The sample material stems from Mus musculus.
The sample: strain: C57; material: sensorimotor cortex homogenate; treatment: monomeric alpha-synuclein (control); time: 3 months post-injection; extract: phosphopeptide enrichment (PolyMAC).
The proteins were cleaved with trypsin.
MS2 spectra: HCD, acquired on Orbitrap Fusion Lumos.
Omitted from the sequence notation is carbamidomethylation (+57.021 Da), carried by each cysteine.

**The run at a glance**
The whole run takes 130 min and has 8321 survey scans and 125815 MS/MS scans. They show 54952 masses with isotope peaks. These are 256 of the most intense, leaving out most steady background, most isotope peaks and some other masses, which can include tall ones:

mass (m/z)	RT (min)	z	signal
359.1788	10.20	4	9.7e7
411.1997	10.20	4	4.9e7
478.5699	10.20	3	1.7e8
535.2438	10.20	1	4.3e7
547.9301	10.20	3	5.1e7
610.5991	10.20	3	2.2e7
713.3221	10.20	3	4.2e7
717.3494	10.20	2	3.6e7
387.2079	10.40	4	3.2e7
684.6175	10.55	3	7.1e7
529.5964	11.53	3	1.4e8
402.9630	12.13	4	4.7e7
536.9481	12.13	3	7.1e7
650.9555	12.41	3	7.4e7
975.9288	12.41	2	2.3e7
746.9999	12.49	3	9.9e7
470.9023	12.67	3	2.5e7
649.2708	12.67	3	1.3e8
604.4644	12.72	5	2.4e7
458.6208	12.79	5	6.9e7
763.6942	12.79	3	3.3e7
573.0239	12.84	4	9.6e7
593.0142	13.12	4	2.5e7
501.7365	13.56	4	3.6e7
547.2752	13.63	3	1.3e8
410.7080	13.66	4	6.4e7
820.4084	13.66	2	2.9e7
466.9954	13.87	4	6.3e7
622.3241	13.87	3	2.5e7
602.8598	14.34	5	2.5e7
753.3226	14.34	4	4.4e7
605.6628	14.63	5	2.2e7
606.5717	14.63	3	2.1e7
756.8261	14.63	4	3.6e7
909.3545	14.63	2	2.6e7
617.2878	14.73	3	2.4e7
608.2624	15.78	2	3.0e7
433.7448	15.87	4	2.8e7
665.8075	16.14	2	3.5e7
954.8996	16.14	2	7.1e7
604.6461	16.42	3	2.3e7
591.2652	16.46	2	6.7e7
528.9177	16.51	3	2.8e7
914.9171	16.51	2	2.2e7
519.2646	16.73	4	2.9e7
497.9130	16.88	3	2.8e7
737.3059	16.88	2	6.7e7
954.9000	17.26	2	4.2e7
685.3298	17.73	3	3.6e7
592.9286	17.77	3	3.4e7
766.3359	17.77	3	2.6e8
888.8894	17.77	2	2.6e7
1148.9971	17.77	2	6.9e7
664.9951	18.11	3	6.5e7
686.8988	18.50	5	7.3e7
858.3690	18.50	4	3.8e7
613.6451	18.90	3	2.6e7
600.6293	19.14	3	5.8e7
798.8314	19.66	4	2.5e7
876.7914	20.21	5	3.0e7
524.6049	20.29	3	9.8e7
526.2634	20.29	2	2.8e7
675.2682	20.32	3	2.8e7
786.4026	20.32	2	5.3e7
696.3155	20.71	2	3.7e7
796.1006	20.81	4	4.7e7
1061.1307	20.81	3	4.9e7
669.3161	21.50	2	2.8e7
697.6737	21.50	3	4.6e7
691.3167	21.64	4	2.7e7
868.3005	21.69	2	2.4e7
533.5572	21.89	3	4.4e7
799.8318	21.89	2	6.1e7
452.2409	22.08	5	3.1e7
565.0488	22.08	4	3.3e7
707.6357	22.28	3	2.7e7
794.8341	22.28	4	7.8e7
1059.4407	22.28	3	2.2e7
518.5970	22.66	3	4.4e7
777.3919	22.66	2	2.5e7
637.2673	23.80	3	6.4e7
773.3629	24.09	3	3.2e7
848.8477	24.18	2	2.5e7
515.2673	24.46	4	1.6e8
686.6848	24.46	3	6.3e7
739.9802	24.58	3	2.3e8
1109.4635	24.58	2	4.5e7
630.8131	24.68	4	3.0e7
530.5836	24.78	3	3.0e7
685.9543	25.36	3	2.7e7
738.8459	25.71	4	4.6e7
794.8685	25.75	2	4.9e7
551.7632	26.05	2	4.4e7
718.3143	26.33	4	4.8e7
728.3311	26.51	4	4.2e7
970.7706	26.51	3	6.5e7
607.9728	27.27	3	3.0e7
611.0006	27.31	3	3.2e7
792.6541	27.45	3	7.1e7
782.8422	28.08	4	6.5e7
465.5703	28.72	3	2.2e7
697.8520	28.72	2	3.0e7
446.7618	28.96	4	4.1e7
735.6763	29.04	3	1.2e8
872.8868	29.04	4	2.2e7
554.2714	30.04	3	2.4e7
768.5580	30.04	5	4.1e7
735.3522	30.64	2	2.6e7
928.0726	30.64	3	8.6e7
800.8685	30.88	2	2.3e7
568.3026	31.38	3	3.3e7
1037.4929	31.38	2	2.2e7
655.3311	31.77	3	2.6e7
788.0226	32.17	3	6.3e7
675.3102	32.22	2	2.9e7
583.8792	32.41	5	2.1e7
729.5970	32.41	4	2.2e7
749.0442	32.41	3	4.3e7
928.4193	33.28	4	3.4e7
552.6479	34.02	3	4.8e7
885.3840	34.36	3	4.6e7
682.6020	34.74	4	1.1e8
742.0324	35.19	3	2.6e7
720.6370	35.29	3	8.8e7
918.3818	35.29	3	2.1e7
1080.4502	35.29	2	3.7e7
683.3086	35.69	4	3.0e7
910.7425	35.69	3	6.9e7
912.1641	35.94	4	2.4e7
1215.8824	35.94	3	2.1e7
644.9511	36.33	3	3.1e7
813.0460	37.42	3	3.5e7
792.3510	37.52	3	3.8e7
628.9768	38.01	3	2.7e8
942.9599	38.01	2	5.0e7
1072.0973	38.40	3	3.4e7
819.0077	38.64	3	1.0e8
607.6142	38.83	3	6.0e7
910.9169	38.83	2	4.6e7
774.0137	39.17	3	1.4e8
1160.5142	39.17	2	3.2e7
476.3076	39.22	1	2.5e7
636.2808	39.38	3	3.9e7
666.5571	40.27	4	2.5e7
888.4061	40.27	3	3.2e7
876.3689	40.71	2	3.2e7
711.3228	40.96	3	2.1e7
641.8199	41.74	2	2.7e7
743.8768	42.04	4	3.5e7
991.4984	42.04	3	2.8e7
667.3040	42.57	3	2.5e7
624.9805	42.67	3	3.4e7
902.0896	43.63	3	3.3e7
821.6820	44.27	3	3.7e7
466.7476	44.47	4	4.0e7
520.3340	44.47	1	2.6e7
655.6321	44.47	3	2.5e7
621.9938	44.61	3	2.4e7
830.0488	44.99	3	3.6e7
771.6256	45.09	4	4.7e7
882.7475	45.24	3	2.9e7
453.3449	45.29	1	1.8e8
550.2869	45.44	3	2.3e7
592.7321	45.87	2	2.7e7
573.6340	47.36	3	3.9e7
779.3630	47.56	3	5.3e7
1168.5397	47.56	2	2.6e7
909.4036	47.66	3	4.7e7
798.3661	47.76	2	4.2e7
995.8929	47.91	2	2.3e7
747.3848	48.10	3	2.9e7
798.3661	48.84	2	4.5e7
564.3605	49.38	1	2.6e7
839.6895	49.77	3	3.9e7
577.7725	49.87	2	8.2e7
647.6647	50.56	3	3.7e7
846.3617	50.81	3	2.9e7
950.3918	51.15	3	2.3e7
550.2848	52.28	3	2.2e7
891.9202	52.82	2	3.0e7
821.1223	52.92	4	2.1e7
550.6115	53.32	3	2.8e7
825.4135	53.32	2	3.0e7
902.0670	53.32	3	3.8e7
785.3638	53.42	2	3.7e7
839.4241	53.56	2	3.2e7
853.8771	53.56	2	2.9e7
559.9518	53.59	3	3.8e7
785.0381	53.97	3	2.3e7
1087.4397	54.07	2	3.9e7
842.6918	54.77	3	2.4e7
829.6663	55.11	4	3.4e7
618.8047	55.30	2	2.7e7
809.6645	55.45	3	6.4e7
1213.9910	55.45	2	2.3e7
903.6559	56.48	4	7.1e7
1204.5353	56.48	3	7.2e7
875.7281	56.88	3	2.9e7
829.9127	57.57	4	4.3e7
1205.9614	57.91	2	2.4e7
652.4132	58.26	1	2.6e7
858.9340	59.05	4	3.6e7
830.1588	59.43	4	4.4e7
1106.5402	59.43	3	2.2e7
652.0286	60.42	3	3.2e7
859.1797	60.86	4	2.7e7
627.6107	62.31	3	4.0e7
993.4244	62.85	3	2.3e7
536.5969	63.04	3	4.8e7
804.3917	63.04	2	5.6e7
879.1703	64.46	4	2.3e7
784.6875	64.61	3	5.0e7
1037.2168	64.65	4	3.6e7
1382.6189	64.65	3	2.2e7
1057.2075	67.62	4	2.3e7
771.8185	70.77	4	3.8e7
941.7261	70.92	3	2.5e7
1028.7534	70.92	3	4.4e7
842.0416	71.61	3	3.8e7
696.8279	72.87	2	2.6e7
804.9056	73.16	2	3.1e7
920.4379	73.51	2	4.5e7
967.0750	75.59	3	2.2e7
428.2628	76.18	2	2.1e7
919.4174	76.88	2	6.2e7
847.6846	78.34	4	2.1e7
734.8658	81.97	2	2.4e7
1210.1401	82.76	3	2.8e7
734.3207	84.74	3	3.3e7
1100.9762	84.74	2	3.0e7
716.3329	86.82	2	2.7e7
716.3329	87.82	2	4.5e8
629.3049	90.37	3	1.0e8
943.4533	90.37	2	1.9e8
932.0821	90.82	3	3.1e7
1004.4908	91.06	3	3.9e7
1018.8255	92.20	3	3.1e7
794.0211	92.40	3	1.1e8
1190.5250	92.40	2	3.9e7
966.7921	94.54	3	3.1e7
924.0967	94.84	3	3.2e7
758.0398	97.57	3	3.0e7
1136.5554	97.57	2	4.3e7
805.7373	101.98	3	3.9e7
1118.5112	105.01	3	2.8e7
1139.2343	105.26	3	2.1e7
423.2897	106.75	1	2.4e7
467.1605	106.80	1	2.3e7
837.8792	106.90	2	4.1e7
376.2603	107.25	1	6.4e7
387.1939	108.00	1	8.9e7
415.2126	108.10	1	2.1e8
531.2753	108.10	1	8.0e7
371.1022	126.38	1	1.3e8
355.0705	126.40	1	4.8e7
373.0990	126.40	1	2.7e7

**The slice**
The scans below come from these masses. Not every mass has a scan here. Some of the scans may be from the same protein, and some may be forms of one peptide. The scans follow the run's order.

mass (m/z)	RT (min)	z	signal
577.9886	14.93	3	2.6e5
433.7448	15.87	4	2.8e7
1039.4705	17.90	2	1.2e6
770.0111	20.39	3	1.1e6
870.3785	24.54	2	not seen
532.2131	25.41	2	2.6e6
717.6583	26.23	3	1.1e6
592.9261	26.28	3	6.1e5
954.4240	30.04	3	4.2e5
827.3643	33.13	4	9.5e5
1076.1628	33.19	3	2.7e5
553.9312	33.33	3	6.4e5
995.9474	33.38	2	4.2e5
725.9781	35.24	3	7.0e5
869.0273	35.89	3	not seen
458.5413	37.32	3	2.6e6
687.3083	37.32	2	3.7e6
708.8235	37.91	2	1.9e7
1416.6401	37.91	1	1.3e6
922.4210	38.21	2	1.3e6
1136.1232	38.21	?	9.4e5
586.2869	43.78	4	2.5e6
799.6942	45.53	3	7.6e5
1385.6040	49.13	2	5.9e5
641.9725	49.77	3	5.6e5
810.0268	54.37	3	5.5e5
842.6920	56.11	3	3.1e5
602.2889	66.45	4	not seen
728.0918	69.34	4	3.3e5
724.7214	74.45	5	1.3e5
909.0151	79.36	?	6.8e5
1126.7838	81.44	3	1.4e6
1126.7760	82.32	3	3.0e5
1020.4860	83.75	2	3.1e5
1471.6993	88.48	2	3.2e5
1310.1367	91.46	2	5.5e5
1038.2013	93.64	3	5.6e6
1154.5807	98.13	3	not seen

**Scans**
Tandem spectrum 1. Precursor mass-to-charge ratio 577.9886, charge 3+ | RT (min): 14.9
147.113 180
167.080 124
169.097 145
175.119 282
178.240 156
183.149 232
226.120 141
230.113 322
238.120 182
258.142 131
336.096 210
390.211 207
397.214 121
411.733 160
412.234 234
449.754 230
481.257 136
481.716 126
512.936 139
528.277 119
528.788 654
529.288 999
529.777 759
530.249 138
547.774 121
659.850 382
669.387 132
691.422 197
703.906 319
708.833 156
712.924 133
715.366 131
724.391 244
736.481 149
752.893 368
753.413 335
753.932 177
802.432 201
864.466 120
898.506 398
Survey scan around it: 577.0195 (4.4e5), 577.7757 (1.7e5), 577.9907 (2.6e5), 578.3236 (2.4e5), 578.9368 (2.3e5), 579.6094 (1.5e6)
Ions assigned:
175.12 → y(1)
898.51 → y(10)
449.75 → y(10) 2+
753.93 → y(18) 2+
226.12 → b(3)
397.21 → y(4)-NH3
753.41 → y(8)-NH3
Best match: AGPGPAVAAAAAGGSLVPAAR
Confidence in the match: low
Also possible: n/a

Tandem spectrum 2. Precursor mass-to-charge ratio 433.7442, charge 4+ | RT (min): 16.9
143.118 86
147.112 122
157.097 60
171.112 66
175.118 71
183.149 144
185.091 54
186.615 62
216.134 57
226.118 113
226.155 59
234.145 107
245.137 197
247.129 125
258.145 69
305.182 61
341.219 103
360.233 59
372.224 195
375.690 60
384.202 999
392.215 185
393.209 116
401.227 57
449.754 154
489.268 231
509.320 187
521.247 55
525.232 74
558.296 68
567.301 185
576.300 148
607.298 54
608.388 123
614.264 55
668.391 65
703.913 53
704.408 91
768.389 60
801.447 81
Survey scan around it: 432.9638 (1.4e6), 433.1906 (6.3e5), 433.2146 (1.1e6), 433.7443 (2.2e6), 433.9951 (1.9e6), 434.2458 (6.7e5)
Ions assigned:
175.12 → y(1)
449.75 → y(10) 2+
226.12 → b(3)
Best match: AGPGPAVAAAAAGGSLVPAAR
Confidence in the match: low
Also possible: n/a

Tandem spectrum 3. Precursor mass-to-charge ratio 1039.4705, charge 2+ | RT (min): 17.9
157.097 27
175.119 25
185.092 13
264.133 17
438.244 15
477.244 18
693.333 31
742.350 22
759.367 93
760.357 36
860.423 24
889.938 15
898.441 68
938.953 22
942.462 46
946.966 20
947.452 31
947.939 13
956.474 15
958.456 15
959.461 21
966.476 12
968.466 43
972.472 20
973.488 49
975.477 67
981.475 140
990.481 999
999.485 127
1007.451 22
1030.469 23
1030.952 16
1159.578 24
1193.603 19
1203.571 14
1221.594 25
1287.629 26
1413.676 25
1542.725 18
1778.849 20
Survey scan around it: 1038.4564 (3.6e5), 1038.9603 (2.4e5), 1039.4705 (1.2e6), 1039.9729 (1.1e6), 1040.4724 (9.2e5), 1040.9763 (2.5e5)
Ions assigned:
175.12 → y(1)
477.24 → y(4)
759.37 → y(7)
860.42 → y(8)
973.49 → y(9)
1159.58 → y(11)
1287.63 → y(12)
185.09 → b(2)
438.24 → b(4)
742.35 → y(7)-NH3
956.47 → y(9)-NH3
1413.68 → y(14)-H3PO4
1542.73 → y(15)-H3PO4
898.44 → y(17)-H3PO4 2+
946.97 → y(18)-H3PO4 2+
264.13 → b(3)-H2O
693.33 → b(7)-H3PO4
1007.45 → b(10)-H3PO4
1221.59 → b(12)-H3PO4
157.10 → a(2)
990.48 → precursor-H3PO4 2+
1030.47 → precursor-H2O 2+
1030.95 → precursor-NH3 2+
Best match: SPPREGS[+79.9663]QGELTPANSQSR
Confidence in the match: very high
Also possible: n/a

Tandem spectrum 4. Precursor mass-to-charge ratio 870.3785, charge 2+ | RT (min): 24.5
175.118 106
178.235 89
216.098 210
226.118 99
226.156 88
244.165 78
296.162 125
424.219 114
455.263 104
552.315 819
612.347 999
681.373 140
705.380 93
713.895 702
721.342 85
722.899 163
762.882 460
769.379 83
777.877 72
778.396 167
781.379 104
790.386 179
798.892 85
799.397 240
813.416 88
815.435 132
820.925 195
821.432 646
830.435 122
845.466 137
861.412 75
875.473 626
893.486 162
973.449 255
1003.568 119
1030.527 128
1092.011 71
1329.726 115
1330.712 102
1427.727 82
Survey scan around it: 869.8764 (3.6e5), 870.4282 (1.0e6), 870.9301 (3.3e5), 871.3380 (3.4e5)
Ions assigned: no ion series assigned
Best match: not identified

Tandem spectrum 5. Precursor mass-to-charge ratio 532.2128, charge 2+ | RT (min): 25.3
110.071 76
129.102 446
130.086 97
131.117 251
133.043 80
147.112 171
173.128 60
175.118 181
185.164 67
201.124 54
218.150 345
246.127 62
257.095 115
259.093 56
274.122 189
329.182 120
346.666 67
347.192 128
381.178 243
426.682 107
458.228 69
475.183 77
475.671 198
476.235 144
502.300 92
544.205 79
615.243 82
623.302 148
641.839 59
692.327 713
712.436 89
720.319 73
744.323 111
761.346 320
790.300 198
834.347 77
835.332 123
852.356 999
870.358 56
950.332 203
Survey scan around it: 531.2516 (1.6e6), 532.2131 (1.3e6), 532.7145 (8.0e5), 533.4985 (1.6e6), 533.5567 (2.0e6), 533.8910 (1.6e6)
Ions assigned:
147.11 → y(1)
218.15 → y(2)
347.19 → y(3)
476.24 → y(4)
623.30 → y(5)
790.30 → y(6)
950.33 → y(7)
475.67 → y(7) 2+
274.12 → b(2)
129.10 → y(1)-H2O
130.09 → y(1)-NH3
201.12 → y(2)-NH3
329.18 → y(3)-H2O
458.23 → y(4)-H2O
692.33 → y(6)-H3PO4
346.67 → y(6)-H3PO4 2+
852.36 → y(7)-H3PO4
426.68 → y(7)-H3PO4 2+
246.13 → a(2)
259.09 → EE internal
133.04 → imm(C(cam))
Best match: ICS[+79.9663]FEEAK
Confidence in the match: very high
Also possible: n/a

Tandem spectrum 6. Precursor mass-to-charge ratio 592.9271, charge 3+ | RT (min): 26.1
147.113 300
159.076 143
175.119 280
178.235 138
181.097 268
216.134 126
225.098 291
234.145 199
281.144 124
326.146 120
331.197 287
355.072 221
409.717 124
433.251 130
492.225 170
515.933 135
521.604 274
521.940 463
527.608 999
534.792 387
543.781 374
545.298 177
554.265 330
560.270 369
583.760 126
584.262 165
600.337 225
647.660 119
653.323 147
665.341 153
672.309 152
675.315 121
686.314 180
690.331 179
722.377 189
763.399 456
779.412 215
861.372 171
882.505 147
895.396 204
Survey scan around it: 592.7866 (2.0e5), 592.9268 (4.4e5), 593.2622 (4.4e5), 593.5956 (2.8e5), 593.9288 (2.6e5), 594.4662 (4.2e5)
Ions assigned:
147.11 → y(1)
234.15 → y(2)
331.20 → y(3)
861.37 → y(7)
225.10 → b(2)
326.15 → b(3)
216.13 → y(2)-H2O
600.34 → y(6)-H3PO4
763.40 → y(7)-H3PO4
545.30 → y(10)-H3PO4 2+
492.23 → b(5)-H3PO4
560.27 → precursor-H3PO4 3+
Best match: HSTPS[+79.9663]PTKYSLS[+79.9663]PSK
Confidence in the match: moderate
Also possible: HSTPS[+79.9663]PTKYS[+79.9663]LSPSK [very low]

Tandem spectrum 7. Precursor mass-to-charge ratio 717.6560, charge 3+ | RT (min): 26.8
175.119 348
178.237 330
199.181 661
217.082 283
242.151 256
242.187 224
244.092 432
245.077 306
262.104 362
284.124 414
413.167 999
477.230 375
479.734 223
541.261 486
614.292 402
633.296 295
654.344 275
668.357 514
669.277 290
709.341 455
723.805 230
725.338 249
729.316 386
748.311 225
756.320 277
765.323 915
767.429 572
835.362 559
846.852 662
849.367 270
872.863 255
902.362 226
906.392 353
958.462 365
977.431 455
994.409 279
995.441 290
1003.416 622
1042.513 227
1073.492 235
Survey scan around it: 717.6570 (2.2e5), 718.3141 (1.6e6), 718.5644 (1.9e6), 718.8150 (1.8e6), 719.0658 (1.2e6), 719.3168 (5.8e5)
Ions assigned:
175.12 → y(1)
633.30 → y(6)
748.31 → y(7)
835.36 → y(8)
906.39 → y(9)
977.43 → y(10)
242.15 → b(2)
Best match: IQAAAS[+79.9663]PPANATAASDTNAGDR picked at isotope +1
Confidence in the match: moderate
Also possible: IQAAASPPANAT[+79.9663]AASDTNAGDR picked at isotope +1 [very low]

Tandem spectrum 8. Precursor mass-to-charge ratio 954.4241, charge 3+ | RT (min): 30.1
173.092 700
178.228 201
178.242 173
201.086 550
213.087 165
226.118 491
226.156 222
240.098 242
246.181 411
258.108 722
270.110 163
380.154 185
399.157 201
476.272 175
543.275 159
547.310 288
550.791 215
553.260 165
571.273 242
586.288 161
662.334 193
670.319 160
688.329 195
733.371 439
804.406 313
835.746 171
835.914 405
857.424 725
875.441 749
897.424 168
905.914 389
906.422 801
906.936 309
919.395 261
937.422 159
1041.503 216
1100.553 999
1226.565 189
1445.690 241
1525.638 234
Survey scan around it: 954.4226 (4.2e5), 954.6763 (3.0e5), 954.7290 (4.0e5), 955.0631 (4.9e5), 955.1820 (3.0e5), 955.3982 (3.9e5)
Ions assigned: no ion series assigned
Best match: unidentified

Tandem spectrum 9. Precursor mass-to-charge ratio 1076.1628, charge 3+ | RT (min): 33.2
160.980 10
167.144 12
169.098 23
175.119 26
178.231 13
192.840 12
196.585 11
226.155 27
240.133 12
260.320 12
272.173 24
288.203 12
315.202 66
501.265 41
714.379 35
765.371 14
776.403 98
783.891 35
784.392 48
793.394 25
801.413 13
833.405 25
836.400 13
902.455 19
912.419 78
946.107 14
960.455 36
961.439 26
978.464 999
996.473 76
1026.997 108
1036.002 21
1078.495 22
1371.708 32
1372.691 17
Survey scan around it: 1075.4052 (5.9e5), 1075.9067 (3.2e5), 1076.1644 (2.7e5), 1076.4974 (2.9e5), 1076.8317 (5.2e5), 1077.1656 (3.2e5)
Ions assigned:
315.20 → y(3)
714.38 → y(7)
801.41 → y(8)
902.46 → y(9)
501.27 → y(10) 2+
1371.71 → y(14)
226.16 → b(2)
912.42 → b(10)
784.39 → y(8)-NH3
1078.50 → b(12)-H3PO4
Best match: KPGNNEGSGAPS[+79.9663]PLSKSS[+79.9663]PATTVTSPNSTPAK
Confidence in the match: low
Also possible: KPGNNEGSGAPS[+79.9663]PLSKS[+79.9663]SPATTVTSPNSTPAK [very low]; KPGNNEGSGAPS[+79.9663]PLS[+79.9663]KSSPATTVTSPNSTPAK [very low]; KPGNNEGSGAPSPLS[+79.9663]KSS[+79.9663]PATTVTSPNSTPAK [very low]

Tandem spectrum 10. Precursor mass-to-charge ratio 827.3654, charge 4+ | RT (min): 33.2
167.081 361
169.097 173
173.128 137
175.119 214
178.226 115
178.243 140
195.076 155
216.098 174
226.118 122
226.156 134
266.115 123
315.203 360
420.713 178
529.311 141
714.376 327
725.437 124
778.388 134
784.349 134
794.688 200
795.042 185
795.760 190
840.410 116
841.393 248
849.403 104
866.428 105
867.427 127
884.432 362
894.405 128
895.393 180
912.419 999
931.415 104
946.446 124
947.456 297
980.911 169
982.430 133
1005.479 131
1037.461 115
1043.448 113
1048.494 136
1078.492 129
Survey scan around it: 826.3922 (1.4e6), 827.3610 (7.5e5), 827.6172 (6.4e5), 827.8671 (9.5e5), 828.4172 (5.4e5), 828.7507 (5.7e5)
Ions assigned:
315.20 → y(3)
714.38 → y(7)
982.43 → y(9)
226.16 → b(2)
784.35 → b(8)
841.39 → b(9)
912.42 → b(10)
884.43 → y(9)-H3PO4
894.41 → b(10)-H2O
895.39 → b(10)-NH3
1078.49 → b(12)-H3PO4
169.10 → AP internal
216.10 → SGA internal
226.12 → GAP internal
Best match: KPGNNEGSGAPS[+79.9663]PLSKSS[+79.9663]PATTVT[+79.9663]SPNSTPAK
Confidence in the match: very low
Also possible: KPGNNEGSGAPS[+79.9663]PLSKS[+79.9663]SPATTVTS[+79.9663]PNSTPAK [very low]; KPGNNEGSGAPSPLSKS[+79.9663]S[+79.9663]PATTVT[+79.9663]SPNSTPAK [very low]; KPGNNEGSGAPS[+79.9663]PLSKS[+79.9663]SPATTVT[+79.9663]SPNSTPAK [very low]

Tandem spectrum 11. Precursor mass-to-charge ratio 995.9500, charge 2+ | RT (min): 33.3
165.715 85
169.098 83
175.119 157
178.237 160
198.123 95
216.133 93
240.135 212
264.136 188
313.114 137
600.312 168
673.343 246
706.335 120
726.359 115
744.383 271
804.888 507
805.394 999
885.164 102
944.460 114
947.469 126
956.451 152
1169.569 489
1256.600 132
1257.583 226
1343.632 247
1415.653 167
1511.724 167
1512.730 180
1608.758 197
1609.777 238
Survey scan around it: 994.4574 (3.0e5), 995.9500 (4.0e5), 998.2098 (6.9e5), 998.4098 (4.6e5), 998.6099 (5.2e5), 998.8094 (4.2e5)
Ions assigned:
175.12 → y(1)
673.34 → y(6)
744.38 → y(7)
944.46 → y(9)
1169.57 → y(11)
1256.60 → y(12)
1343.63 → y(13)
1511.72 → y(15)
1608.76 → y(16)
804.89 → y(16) 2+
216.13 → b(2)
726.36 → y(7)-H2O
198.12 → b(2)-H2O
169.10 → PA internal
1512.73 → y(15) isotope
Best match: KSS[+79.9663]PPASSPQAEAPTGGWR
Confidence in the match: high
Also possible: n/a

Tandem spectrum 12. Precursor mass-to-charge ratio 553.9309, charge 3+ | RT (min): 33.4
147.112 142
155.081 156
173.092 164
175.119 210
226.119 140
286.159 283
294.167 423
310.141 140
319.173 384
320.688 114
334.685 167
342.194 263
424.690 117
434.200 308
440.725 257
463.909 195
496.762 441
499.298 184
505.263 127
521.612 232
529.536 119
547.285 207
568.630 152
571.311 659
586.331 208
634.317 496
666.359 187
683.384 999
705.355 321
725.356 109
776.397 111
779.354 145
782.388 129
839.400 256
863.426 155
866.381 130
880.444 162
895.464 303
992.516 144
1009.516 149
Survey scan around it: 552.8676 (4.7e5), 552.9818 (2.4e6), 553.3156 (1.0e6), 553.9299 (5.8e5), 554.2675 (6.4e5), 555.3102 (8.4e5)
Ions assigned:
175.12 → y(1)
319.17 → y(3)
434.20 → y(4)
547.29 → y(5)
634.32 → y(6)
705.36 → y(7)
776.40 → y(8)
863.43 → y(9)
779.35 → b(7)-H2O
866.38 → b(8)-H2O
Best match: SRTAS[+79.9663]LTSAASIDGSR
Confidence in the match: low
Also possible: S[+79.9663]RTASLTSAASIDGSR [very low]; SRT[+79.9663]ASLTSAASIDGSR [very low]

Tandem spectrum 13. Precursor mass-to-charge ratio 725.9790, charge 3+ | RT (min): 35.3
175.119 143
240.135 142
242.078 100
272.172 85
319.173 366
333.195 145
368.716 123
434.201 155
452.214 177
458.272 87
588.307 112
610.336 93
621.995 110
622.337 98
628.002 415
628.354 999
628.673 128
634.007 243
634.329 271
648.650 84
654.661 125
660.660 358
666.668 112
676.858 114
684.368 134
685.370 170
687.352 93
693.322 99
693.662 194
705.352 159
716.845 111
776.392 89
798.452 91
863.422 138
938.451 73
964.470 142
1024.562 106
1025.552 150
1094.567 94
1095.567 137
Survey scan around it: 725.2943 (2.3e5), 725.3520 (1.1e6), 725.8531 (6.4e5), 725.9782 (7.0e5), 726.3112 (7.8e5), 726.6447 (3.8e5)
Ions assigned:
175.12 → y(1)
319.17 → y(3)
434.20 → y(4)
705.35 → y(7)
776.39 → y(8)
863.42 → y(9)
964.47 → y(10)
693.32 → precursor-H3PO4 3+
693.66 → precursor-H3PO4 3+ isotope
Best match: LS[+79.9663]RS[+79.9663]RTAS[+79.9663]LTSAASIDGSR
Confidence in the match: very low
Also possible: LS[+79.9663]RSRT[+79.9663]AS[+79.9663]LTSAASIDGSR [very low]; LSRS[+79.9663]RT[+79.9663]AS[+79.9663]LTSAASIDGSR [very low]; LS[+79.9663]RS[+79.9663]RT[+79.9663]ASLTSAASIDGSR [very low]

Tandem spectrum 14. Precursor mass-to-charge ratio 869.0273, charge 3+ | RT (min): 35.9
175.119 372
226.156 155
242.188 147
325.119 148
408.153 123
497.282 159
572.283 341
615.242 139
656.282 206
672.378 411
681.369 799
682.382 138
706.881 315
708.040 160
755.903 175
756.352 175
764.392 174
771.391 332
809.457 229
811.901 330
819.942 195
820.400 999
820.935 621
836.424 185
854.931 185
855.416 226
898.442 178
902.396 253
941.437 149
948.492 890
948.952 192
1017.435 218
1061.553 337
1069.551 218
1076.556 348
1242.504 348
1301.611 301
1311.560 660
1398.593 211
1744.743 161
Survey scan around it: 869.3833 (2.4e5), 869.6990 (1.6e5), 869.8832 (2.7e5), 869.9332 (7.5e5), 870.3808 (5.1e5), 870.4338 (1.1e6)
Ions assigned:
175.12 → y(1)
497.28 → y(4)
681.37 → y(6)
809.46 → y(7)
854.93 → y(16) 2+
898.44 → y(17) 2+
948.95 → y(18) 2+
1076.56 → y(9)-NH3
Best match: S[+79.9663]TSS[+79.9663]GETSSGLDADGHFKPSPQPR
Confidence in the match: very low
Also possible: S[+79.9663]TS[+79.9663]SGETSSGLDADGHFKPSPQPR [very low]; S[+79.9663]T[+79.9663]SSGETSSGLDADGHFKPSPQPR [very low]; STS[+79.9663]S[+79.9663]GETSSGLDADGHFKPSPQPR [very low]

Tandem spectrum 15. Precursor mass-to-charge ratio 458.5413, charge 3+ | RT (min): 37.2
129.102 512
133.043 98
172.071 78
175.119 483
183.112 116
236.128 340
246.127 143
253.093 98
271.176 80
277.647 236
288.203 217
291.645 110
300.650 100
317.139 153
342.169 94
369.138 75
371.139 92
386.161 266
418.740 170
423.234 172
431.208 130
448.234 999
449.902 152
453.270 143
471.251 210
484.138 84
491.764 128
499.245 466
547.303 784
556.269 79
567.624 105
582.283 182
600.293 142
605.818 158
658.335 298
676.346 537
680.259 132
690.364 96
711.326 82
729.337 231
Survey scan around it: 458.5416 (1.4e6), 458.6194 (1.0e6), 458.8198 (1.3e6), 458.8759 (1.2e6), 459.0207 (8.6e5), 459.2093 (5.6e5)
Ions assigned:
175.12 → y(1)
288.20 → y(2)
448.23 → y(3)
547.30 → y(4)
676.35 → y(5)
317.14 → b(2)
484.14 → b(3)
271.18 → y(2)-NH3
431.21 → y(3)-NH3
658.34 → y(5)-H2O
386.16 → b(3)-H3PO4
499.25 → b(4)-H3PO4
600.29 → b(5)-H3PO4
680.26 → b(5)-H2O
300.65 → b(5)-H3PO4 2+
729.34 → b(6)-H3PO4
133.04 → a(1)
Best match: CRS[+79.9663]LTEVCLR
Confidence in the match: very high
Also possible: n/a

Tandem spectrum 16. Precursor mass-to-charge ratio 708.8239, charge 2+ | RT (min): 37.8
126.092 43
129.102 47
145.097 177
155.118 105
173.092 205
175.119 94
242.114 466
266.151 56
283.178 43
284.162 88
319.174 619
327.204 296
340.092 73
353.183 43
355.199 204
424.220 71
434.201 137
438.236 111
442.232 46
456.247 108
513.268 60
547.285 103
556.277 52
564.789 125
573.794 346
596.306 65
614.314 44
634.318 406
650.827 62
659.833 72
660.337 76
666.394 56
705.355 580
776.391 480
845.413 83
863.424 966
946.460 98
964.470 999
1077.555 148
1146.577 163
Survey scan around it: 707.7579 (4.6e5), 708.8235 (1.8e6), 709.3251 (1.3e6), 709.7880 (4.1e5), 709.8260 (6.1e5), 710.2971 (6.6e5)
Ions assigned:
175.12 → y(1)
319.17 → y(3)
434.20 → y(4)
547.29 → y(5)
634.32 → y(6)
705.36 → y(7)
353.18 → y(7) 2+
776.39 → y(8)
863.42 → y(9)
964.47 → y(10)
1077.56 → y(11)
173.09 → b(2)
340.09 → b(3)
845.41 → y(9)-H2O
946.46 → y(10)-H2O
1146.58 → y(12)-H3PO4
573.79 → y(12)-H3PO4 2+
242.11 → b(3)-H3PO4
355.20 → b(4)-H3PO4
456.25 → b(5)-H3PO4
614.31 → b(7)-H3PO4
145.10 → a(2)
659.83 → precursor-H3PO4 2+
660.34 → precursor-H3PO4 2+ isotope
Best match: TAS[+79.9663]LTSAASIDGSR
Confidence in the match: very high
Also possible: n/a

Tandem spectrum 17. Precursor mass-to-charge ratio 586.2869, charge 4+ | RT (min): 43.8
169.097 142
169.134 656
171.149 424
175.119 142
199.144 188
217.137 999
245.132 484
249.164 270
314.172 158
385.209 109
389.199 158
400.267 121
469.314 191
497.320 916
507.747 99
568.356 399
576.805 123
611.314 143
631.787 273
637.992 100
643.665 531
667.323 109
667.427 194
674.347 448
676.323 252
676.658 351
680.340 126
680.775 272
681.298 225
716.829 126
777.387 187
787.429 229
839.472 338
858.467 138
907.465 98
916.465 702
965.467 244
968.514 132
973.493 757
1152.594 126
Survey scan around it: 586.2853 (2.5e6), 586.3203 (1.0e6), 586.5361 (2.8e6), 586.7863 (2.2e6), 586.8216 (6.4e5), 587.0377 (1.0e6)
Ions assigned:
175.12 → y(1)
400.27 → y(3)
497.32 → y(4)
249.16 → y(4) 2+
568.36 → y(5)
667.43 → y(6)
839.47 → y(8)
968.51 → y(9)
1152.59 → y(11)
576.81 → y(11) 2+
965.47 → y(17) 2+
676.32 → y(18) 3+
245.13 → b(2)
611.31 → y(12)-H3PO4 2+
916.47 → y(17)-H3PO4 2+
217.14 → a(2)
169.10 → AP internal
676.66 → y(18) 3+ isotope
Best match: IMAPPERDLS[+79.9663]PSEGDVAPPKR
Confidence in the match: very high
Also possible: n/a
Likely interfering peptide: VVDALGNAIDGK [z=2] - b(2) 199.14, b(3) 314.17, b(4) 385.21, y(7) 674.35, y(8) 787.43, y(9) 858.47, y(10) 973.49

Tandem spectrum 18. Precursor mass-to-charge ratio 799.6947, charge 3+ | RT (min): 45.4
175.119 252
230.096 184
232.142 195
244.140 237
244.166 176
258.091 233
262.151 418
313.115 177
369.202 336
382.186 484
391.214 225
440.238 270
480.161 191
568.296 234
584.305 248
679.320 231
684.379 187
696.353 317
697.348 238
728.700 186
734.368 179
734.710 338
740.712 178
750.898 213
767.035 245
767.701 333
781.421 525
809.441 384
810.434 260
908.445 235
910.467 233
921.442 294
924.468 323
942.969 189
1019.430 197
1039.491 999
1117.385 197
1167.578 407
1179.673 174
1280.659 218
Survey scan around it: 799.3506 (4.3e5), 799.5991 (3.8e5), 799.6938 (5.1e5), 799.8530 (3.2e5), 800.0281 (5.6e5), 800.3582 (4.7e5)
Ions assigned:
175.12 → y(1)
232.14 → y(2)
369.20 → y(3)
440.24 → y(4)
568.30 → y(5)
696.35 → y(6)
809.44 → y(7)
924.47 → y(8)
1039.49 → y(9)
1167.58 → y(10)
584.31 → y(10) 2+
1280.66 → y(11)
910.47 → y(16) 2+
244.14 → b(2)
1117.39 → b(9)
679.32 → y(6)-NH3
480.16 → b(4)-H3PO4
1019.43 → b(9)-H3PO4
767.04 → precursor-H3PO4 3+
Best match: RSS[+79.9663]S[+79.9663]PAELELKDDLQQAHGR
Confidence in the match: moderate
Also possible: RS[+79.9663]SS[+79.9663]PAELELKDDLQQAHGR [very low]

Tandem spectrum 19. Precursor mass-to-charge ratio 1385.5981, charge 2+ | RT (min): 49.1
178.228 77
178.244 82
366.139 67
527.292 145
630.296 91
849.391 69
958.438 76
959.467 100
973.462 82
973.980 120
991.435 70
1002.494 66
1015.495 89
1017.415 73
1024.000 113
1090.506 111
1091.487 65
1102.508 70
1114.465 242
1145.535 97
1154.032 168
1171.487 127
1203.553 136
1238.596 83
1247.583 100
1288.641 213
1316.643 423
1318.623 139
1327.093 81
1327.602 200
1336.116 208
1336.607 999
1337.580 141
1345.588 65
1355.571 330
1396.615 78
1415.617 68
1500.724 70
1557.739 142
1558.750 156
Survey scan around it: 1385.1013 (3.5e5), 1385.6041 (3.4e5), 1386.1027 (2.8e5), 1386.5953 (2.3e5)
Ions assigned:
1017.42 → y(9)
1114.47 → y(10)
1171.49 → y(11)
1355.57 → y(13)
1337.58 → y(13)-H2O
527.29 → b(5)-H3PO4
1102.51 → b(11)-H3PO4
1203.55 → b(12)-H3PO4
1316.64 → b(13)-H3PO4
1396.62 → b(13)-H2O
1500.72 → b(15)-H3PO4
1557.74 → b(16)-H3PO4
973.46 → b(20)-H3PO4 2+
1024.00 → b(21)-H3PO4 2+
1154.03 → b(23)-H3PO4 2+
1336.12 → precursor-H3PO4 2+
1336.61 → precursor-H3PO4 2+ isotope
1558.75 → b(16)-H3PO4 isotope
Best match: S[+79.9663]RTLSQSSESGTLPSGPPGHTMEVSC picked at isotope +1
Confidence in the match: very low
Also possible: SRTLS[+79.9663]QSSESGTLPSGPPGHTMEVSC picked at isotope +1 [very low]; SRTLSQSS[+79.9663]ESGTLPSGPPGHTMEVSC picked at isotope +1 [very low]; SRT[+79.9663]LSQSSESGTLPSGPPGHTMEVSC picked at isotope +1 [very low]

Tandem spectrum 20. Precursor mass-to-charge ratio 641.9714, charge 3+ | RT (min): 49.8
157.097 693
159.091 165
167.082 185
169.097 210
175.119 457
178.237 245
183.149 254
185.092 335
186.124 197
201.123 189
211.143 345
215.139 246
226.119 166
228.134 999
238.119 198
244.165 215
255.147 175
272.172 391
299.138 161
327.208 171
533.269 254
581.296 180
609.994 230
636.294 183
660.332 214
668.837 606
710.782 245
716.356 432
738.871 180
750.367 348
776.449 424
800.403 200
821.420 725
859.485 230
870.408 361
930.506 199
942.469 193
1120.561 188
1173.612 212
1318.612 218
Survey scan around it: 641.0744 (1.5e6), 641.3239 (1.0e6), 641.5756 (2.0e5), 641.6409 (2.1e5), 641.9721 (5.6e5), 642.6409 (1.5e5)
Ions assigned:
175.12 → y(1)
272.17 → y(2)
186.12 → y(3) 2+
776.45 → y(7)
636.29 → y(11) 2+
228.13 → b(2)
327.21 → b(3)
255.15 → y(2)-NH3
859.49 → y(8)-H3PO4
930.51 → y(9)-H3PO4
1173.61 → y(11)-H3PO4
668.84 → y(12)-H3PO4 2+
750.37 → y(13)-H3PO4 2+
Best match: INVYYNEAT[+79.9663]GGKYVPR
Confidence in the match: very high
Also possible: n/a

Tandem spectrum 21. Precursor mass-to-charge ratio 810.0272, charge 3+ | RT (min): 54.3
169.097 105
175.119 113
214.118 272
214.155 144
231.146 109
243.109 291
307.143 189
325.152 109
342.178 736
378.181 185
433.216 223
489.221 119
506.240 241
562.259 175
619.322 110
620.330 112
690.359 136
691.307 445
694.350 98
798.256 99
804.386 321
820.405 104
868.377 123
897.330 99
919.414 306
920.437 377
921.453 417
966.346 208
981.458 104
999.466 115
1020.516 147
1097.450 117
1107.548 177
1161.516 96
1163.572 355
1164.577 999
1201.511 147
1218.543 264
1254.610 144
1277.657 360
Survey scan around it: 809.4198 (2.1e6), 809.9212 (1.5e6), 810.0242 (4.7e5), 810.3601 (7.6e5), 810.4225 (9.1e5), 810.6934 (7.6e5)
Ions assigned:
175.12 → y(1)
433.22 → y(4)
562.26 → y(5)
691.31 → y(6)
804.39 → y(7)
919.41 → y(8)
1161.52 → y(10)
1218.54 → y(11)
798.26 → b(6)
897.33 → b(7)
1097.45 → b(9)
1201.51 → y(11)-NH3
966.35 → b(8)-H2O
999.47 → b(9)-H3PO4
820.41 → b(15)-H3PO4 2+
Best match: KDS[+79.9663]EEEVSLLGNQDIEEGNSR
Confidence in the match: very high
Also possible: n/a
Likely interfering peptide: VNQIGSVTEAIQACK [z=2] - b(2) 214.12, y(2) 307.14, b(3) 342.18, y(3) 378.18, y(4) 506.24, y(5) 619.32, y(6) 690.36, y(11) 1163.57

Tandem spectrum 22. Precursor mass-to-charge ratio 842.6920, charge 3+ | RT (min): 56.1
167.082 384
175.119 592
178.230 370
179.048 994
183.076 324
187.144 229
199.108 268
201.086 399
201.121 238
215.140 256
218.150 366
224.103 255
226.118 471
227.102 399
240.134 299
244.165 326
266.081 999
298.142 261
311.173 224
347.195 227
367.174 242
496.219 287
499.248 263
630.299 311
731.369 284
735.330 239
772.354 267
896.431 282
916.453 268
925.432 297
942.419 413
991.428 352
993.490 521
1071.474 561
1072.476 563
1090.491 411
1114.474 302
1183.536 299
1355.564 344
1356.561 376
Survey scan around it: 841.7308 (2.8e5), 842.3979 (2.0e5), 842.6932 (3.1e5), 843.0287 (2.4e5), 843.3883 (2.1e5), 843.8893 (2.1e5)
Ions assigned:
179.05 → y(1)
266.08 → y(2)
1114.47 → y(10)
215.14 → b(2)
1355.56 → b(13)
499.25 → b(5)-H3PO4
942.42 → b(19)-H2O 2+
187.14 → a(2)
1356.56 → b(13) isotope
Best match: TLSQS[+79.9663]SESGTLPSGPPGHTMEVSC
Confidence in the match: very low
Also possible: TLS[+79.9663]QSSESGTLPSGPPGHTMEVSC [very low]; TLSQSSESGT[+79.9663]LPSGPPGHTMEVSC [very low]; TLSQSSES[+79.9663]GTLPSGPPGHTMEVSC [very low]

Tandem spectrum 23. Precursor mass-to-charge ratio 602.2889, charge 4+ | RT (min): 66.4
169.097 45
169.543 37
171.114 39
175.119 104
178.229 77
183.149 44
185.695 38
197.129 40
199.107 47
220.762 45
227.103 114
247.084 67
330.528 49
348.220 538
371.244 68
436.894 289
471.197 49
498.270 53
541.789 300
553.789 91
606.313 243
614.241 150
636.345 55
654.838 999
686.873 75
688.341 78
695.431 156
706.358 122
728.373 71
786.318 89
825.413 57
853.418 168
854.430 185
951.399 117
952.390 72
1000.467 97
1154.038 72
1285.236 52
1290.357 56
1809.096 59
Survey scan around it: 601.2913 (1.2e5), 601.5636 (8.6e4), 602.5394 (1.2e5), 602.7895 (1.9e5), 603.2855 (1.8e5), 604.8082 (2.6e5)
Ions assigned:
175.12 → y(1)
371.24 → y(3)
695.43 → y(6)
348.22 → y(6) 2+
498.27 → y(9) 2+
541.79 → y(10) 2+
606.31 → y(11) 2+
654.84 → y(12) 2+
436.89 → y(12) 3+
728.37 → y(13) 2+
951.40 → b(8)
706.36 → b(7)-H3PO4
786.32 → b(7)-H2O
853.42 → b(8)-H3PO4
169.10 → PA internal
197.13 → PV internal
199.11 → PE-CO internal
227.10 → PE internal
614.24 → PESGQD internal
Best match: ALS[+79.9663]HDSIFFPESGQDPARPVR
Confidence in the match: low
Also possible: ALSHDS[+79.9663]IFFPESGQDPARPVR [very low]

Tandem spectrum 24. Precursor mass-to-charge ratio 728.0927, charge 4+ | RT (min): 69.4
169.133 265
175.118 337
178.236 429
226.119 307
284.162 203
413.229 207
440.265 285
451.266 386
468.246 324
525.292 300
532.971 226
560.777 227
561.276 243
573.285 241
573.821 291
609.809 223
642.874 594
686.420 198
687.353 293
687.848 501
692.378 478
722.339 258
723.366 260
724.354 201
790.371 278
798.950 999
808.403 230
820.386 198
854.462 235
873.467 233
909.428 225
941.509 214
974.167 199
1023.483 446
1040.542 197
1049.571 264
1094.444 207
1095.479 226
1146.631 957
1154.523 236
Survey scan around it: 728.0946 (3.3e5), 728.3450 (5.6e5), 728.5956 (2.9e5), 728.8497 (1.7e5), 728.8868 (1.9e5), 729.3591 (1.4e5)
Ions assigned:
468.25 → y(4)
1094.44 → y(10)
1023.48 → b(9)
560.78 → b(10) 2+
687.35 → b(13) 2+
909.43 → y(9)-H3PO4
1154.52 → y(12)-H3PO4
284.16 → b(3)-H2O
561.28 → b(10) 2+ isotope
Best match: TSLPQHVMEPPVGAAAAGTSGSS[+79.9663]LDSFSK
Confidence in the match: low
Also possible: TSLPQHVMEPPVGAAAAGTSGS[+79.9663]SLDSFSK [very low]

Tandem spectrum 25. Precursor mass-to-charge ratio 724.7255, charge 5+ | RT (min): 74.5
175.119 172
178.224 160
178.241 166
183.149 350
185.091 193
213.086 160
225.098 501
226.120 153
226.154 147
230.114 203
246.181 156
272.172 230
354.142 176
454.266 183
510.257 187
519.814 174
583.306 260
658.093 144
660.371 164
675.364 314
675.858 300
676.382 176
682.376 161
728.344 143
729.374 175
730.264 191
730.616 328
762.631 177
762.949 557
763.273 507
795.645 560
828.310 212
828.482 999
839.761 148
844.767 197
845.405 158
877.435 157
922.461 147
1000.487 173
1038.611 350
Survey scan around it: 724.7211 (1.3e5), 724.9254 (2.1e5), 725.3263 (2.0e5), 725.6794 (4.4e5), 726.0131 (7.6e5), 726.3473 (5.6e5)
Ions assigned:
246.18 → y(2)
828.48 → y(7)
1038.61 → y(9)
519.81 → y(9) 2+
225.10 → b(2)
354.14 → b(3)
828.31 → b(23) 3+
454.27 → LPDK internal
583.31 → PDKIE internal
682.38 → PDKIEV internal
Best match: SHETDGGS[+79.9663]AHGDEEDDGPHFEPVVPLPDKIEVK
Confidence in the match: very low
Also possible: SHET[+79.9663]DGGSAHGDEEDDGPHFEPVVPLPDKIEVK [very low]

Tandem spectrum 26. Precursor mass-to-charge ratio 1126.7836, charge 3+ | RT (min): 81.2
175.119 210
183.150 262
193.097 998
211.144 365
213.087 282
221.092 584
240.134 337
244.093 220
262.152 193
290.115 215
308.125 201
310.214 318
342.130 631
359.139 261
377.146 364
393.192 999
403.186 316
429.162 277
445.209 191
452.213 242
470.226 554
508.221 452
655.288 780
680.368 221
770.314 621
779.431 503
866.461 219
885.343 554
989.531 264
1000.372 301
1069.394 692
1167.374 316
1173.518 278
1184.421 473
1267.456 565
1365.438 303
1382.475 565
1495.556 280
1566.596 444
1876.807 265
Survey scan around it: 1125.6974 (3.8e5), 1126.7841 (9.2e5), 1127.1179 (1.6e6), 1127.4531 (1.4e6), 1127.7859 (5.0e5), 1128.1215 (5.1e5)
Ions assigned:
175.12 → y(1)
262.15 → y(2)
393.19 → y(3)
508.22 → y(4)
655.29 → y(5)
770.31 → y(6)
885.34 → y(7)
1000.37 → y(8)
1167.37 → y(9)
221.09 → b(2)
308.13 → b(3)
1069.39 → y(9)-H3PO4
1184.42 → y(10)-H3PO4
1365.44 → y(11)-H3PO4
290.12 → b(3)-H2O
377.15 → b(4)-H2O
193.10 → a(2)
183.15 → PL-CO internal
211.14 → PL internal
213.09 → PD internal
244.09 → DQ internal
310.21 → PLV internal
342.13 → PDE internal
403.19 → SSLD internal
429.16 → SPDE internal
470.23 → PDEK internal
Best match: GYSSLDQSPDEKPLVALDT[+79.9663]DS[+79.9663]DDDFDMSR
Confidence in the match: low
Also possible: GYSSLDQS[+79.9663]PDEKPLVALDTDS[+79.9663]DDDFDMSR [very low]

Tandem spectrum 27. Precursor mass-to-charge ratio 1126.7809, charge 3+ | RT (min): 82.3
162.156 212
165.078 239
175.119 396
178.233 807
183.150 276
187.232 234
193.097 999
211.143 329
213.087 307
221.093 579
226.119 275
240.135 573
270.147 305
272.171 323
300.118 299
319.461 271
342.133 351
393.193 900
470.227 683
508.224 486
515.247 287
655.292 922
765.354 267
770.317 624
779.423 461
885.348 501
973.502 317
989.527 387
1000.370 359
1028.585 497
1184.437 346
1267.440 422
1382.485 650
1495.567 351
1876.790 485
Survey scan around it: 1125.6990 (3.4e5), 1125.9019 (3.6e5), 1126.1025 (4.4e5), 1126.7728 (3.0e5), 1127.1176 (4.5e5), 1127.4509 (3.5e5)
Ions assigned:
175.12 → y(1)
393.19 → y(3)
508.22 → y(4)
655.29 → y(5)
770.32 → y(6)
885.35 → y(7)
1000.37 → y(8)
221.09 → b(2)
1184.44 → y(10)-H2O
193.10 → a(2)
342.13 → PDE internal
470.23 → PDEK internal
Best match: GYSS[+79.9663]LDQS[+79.9663]PDEKPLVALDTDSDDDFDMSR
Confidence in the match: very low
Also possible: GYS[+79.9663]SLDQS[+79.9663]PDEKPLVALDTDSDDDFDMSR [very low]; GYSSLDQS[+79.9663]PDEKPLVALDTDS[+79.9663]DDDFDMSR [very low]; GYSSLDQSPDEKPLVALDT[+79.9663]DS[+79.9663]DDDFDMSR [very low]

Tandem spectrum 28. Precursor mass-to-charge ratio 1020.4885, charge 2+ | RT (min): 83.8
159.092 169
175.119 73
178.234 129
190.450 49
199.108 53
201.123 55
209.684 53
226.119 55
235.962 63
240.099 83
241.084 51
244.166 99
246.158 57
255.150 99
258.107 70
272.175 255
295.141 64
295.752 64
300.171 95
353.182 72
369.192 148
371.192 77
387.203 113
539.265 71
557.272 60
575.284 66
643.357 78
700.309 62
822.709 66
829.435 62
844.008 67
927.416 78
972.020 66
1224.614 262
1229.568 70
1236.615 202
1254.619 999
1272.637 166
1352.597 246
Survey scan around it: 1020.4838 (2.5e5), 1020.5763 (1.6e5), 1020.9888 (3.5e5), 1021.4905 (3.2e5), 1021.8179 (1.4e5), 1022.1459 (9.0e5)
Ions assigned:
175.12 → y(1)
246.16 → y(2)
927.42 → y(7)
1352.60 → y(11)
300.17 → b(2)
387.20 → b(3)
575.28 → b(5)
643.36 → y(6)-H3PO4
829.44 → y(7)-H3PO4
1254.62 → y(11)-H3PO4
369.19 → b(3)-H2O
557.27 → b(5)-H2O
272.18 → a(2)
201.12 → LS internal
159.09 → imm(W)
Best match: WLSTSIPEAQWQS[+79.9663]SLAR
Confidence in the match: low
Also possible: WLSTSIPEAQWQSS[+79.9663]LAR [low]

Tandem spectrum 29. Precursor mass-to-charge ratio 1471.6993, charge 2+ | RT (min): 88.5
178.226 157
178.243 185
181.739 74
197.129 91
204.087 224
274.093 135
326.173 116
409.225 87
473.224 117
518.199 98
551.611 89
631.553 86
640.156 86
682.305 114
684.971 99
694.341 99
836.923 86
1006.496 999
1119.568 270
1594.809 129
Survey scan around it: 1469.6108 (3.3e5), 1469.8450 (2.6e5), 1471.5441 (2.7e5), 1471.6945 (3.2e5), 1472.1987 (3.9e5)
Ions assigned:
409.23 → y(3)
682.31 → y(6)
1006.50 → y(9)
1119.57 → y(10)
1594.81 → y(15)
197.13 → PV internal
518.20 → PGS[+79.9663]PV internal
Best match: APGS[+79.9663]PVSSLSADQASSSTLLPLNSGEFSR
Confidence in the match: very low
Also possible: APGSPVSSLS[+79.9663]ADQASSSTLLPLNSGEFSR [very low]; APGSPVS[+79.9663]SLSADQASSSTLLPLNSGEFSR [very low]; APGSPVSS[+79.9663]LSADQASSSTLLPLNSGEFSR [very low]

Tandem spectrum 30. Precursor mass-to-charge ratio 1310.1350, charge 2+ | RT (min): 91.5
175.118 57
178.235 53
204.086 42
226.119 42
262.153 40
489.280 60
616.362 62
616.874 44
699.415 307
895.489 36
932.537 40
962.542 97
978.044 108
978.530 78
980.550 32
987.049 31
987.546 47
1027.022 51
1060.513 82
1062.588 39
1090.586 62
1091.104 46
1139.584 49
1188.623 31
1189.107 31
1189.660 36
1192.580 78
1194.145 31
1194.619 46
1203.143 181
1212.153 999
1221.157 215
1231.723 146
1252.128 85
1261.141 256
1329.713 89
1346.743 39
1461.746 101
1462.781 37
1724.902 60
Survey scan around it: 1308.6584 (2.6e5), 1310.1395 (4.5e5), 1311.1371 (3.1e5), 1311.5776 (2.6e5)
Ions assigned:
175.12 → y(1)
262.15 → y(2)
489.28 → y(4)
699.42 → y(6)
1060.51 → y(9)
1329.71 → y(11)
962.54 → y(9)-H3PO4
1231.72 → y(11)-H3PO4
1346.74 → y(12)-H3PO4
1027.02 → y(18)-H3PO4 2+
1139.58 → y(21)-H3PO4 2+
1189.11 → y(22)-H3PO4 2+
226.12 → b(3)-H2O
1192.58 → b(13)-H3PO4
1461.75 → b(15)-H3PO4
1261.14 → precursor-H3PO4 2+
Best match: GSVGPAPS[+79.9663]LSELDLRPPS[+79.9663]PINLSR
Confidence in the match: low
Also possible: GSVGPAPSLS[+79.9663]ELDLRPPS[+79.9663]PINLSR [low]; GS[+79.9663]VGPAPSLSELDLRPPS[+79.9663]PINLSR [very low]

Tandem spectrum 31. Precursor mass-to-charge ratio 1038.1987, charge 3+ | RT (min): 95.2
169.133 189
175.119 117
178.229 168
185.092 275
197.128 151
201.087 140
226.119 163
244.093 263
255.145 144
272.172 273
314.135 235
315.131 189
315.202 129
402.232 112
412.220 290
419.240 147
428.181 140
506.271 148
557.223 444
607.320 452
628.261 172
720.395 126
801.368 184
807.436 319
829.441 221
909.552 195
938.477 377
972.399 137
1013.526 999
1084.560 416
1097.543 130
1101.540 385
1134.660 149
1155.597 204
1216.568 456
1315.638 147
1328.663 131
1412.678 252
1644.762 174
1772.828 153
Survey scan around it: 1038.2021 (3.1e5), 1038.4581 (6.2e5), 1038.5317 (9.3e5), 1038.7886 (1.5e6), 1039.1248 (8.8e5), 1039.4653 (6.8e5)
Ions assigned:
315.20 → y(3)
402.23 → y(4)
829.44 → y(9)
1013.53 → y(11)
1084.56 → y(12)
1155.60 → y(13)
412.22 → b(5)
1097.54 → b(12)
314.14 → PES internal
Best match: GASPVPESSLTADLLSVDAFAAPSPASTASPAK
Confidence in the match: high
Also possible: n/a

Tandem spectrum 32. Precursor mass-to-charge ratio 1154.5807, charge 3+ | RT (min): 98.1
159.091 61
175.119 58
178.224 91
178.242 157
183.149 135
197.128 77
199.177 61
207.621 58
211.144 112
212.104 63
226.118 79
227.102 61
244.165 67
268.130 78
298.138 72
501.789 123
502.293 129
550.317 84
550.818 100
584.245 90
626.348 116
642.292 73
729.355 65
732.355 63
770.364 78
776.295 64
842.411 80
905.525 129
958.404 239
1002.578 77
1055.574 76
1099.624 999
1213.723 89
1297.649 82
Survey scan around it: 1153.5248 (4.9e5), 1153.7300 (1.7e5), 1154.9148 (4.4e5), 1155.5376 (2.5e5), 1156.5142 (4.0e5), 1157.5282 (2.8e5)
Ions assigned:
175.12 → y(1)
905.53 → y(9)
1002.58 → y(10)
501.79 → y(10) 2+
1099.62 → y(11)
550.32 → y(11) 2+
776.30 → b(7)
958.40 → b(9)-H3PO4
642.29 → b(12)-H3PO4 2+
183.15 → LP-CO internal
197.13 → PV internal
211.14 → LP internal
626.35 → PSTVQL internal
502.29 → y(10) 2+ isotope
550.82 → y(11) 2+ isotope
Best match: HGLS[+79.9663]SVDS[+79.9663]LPLDELPSTVQLLPPPTPVPAPAR picked at isotope +1
Confidence in the match: very low
Also possible: HGLSS[+79.9663]VDS[+79.9663]LPLDELPSTVQLLPPPTPVPAPAR picked at isotope +1 [very low]

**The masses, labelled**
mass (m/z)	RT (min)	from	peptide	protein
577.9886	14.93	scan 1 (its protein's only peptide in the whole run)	AGPGPAVAAAAAGGSLVPAAR (only a guess)	Ube2ql1, if the peptide is right (rests on one peptide)
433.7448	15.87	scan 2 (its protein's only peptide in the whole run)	AGPGPAVAAAAAGGSLVPAAR (uncertain)	Ube2ql1, if the peptide is right (rests on one peptide)
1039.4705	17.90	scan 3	SPPREGS[+79.9663]QGELTPANSQSR	Gps1
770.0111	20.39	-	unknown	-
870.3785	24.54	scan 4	unknown	-
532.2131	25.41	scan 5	ICS[+79.9663]FEEAK	Ppp3cb
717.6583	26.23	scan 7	IQAAAS[+79.9663]PPANATAASDTNAGDR picked at isotope +1 (site uncertain)	Gsk3b
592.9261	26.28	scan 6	HSTPS[+79.9663]PTKYSLS[+79.9663]PSK (site uncertain)	Ranbp2
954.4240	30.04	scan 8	unknown	-
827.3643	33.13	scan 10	KPGNNEGSGAPS[+79.9663]PLSKSS[+79.9663]PATTVT[+79.9663]SPNSTPAK (only a guess)	Snap91, if the peptide is right
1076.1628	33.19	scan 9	KPGNNEGSGAPS[+79.9663]PLSKSS[+79.9663]PATTVTSPNSTPAK (only a guess)	Snap91, if the peptide is right
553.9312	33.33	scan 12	SRTAS[+79.9663]LTSAASIDGSR (site uncertain)	Ndrg2
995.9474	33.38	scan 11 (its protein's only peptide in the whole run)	KSS[+79.9663]PPASSPQAEAPTGGWR	GRK6 (rests on one peptide)
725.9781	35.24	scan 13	LS[+79.9663]RS[+79.9663]RTAS[+79.9663]LTSAASIDGSR (only a guess)	Ndrg2, if the peptide is right
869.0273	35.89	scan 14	S[+79.9663]TSS[+79.9663]GETSSGLDADGHFKPSPQPR (only a guess)	Map9, if the peptide is right
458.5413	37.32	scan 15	CRS[+79.9663]LTEVCLR	Prrt3
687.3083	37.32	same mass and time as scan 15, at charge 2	CRS[+79.9663]LTEVCLR	Prrt3
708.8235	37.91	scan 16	TAS[+79.9663]LTSAASIDGSR	Ndrg2
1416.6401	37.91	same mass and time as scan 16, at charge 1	TAS[+79.9663]LTSAASIDGSR	Ndrg2
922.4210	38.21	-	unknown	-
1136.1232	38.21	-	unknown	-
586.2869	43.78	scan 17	IMAPPERDLS[+79.9663]PSEGDVAPPKR	Cracdl
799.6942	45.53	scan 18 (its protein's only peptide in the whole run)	RSS[+79.9663]S[+79.9663]PAELELKDDLQQAHGR (site uncertain)	Ralgapa2 (rests on one peptide)
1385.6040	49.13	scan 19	S[+79.9663]RTLSQSSESGTLPSGPPGHTMEVSC picked at isotope +1 (only a guess)	Ndrg2, if the peptide is right
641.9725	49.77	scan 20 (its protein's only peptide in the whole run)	INVYYNEAT[+79.9663]GGKYVPR	Tubb4b (rests on one peptide)
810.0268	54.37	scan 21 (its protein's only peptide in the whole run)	KDS[+79.9663]EEEVSLLGNQDIEEGNSR	Atp6v0a2 (rests on one peptide)
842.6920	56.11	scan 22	TLSQS[+79.9663]SESGTLPSGPPGHTMEVSC (only a guess)	Ndrg2, if the peptide is right
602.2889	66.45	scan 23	ALS[+79.9663]HDSIFFPESGQDPARPVR (site uncertain)	Cracdl
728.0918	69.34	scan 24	TSLPQHVMEPPVGAAAAGTSGSS[+79.9663]LDSFSK (only a guess)	Prrt3, if the peptide is right
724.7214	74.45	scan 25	SHETDGGS[+79.9663]AHGDEEDDGPHFEPVVPLPDKIEVK (only a guess)	Ranbp2, if the peptide is right
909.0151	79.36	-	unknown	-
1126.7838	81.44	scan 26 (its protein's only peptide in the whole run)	GYSSLDQSPDEKPLVALDT[+79.9663]DS[+79.9663]DDDFDMSR (site uncertain)	Fam219a (rests on one peptide)
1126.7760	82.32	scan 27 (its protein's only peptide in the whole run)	GYSS[+79.9663]LDQS[+79.9663]PDEKPLVALDTDSDDDFDMSR (only a guess)	Fam219a, if the peptide is right (rests on one peptide)
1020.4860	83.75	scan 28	WLSTSIPEAQWQS[+79.9663]SLAR (site uncertain)	Fasn
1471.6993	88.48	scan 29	APGS[+79.9663]PVSSLSADQASSSTLLPLNSGEFSR (only a guess)	Aspscr1, if the peptide is right
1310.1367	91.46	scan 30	GSVGPAPS[+79.9663]LSELDLRPPS[+79.9663]PINLSR (site uncertain)	Prrt3
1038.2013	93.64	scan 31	GASPVPESSLTADLLSVDAFAAPSPASTASPAK	Snap91
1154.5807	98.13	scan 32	HGLS[+79.9663]SVDS[+79.9663]LPLDELPSTVQLLPPPTPVPAPAR picked at isotope +1 (only a guess)	Prrt3, if the peptide is right

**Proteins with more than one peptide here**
- Scans 12 and 16: 2 peptides of Protein NDRG2 (Ndrg2, Q9QYG0). These scans cover residues 328-343 of its 371 residues. Scans 13, 19 and 22 may belong here too.
- Scans 15 and 30: 2 peptides of Proline-rich transmembrane protein 3 (Prrt3, Q6PE13). These scans cover residues 782-805 and 863-872 of its 971 residues. Scans 24 and 32 may belong here too.
- Scans 17 and 23: 2 peptides of Capping protein inhibiting regulator of actin like (Cracdl, E9Q3M9). These scans cover residues 90-110 and 603-623 of its 1175 residues.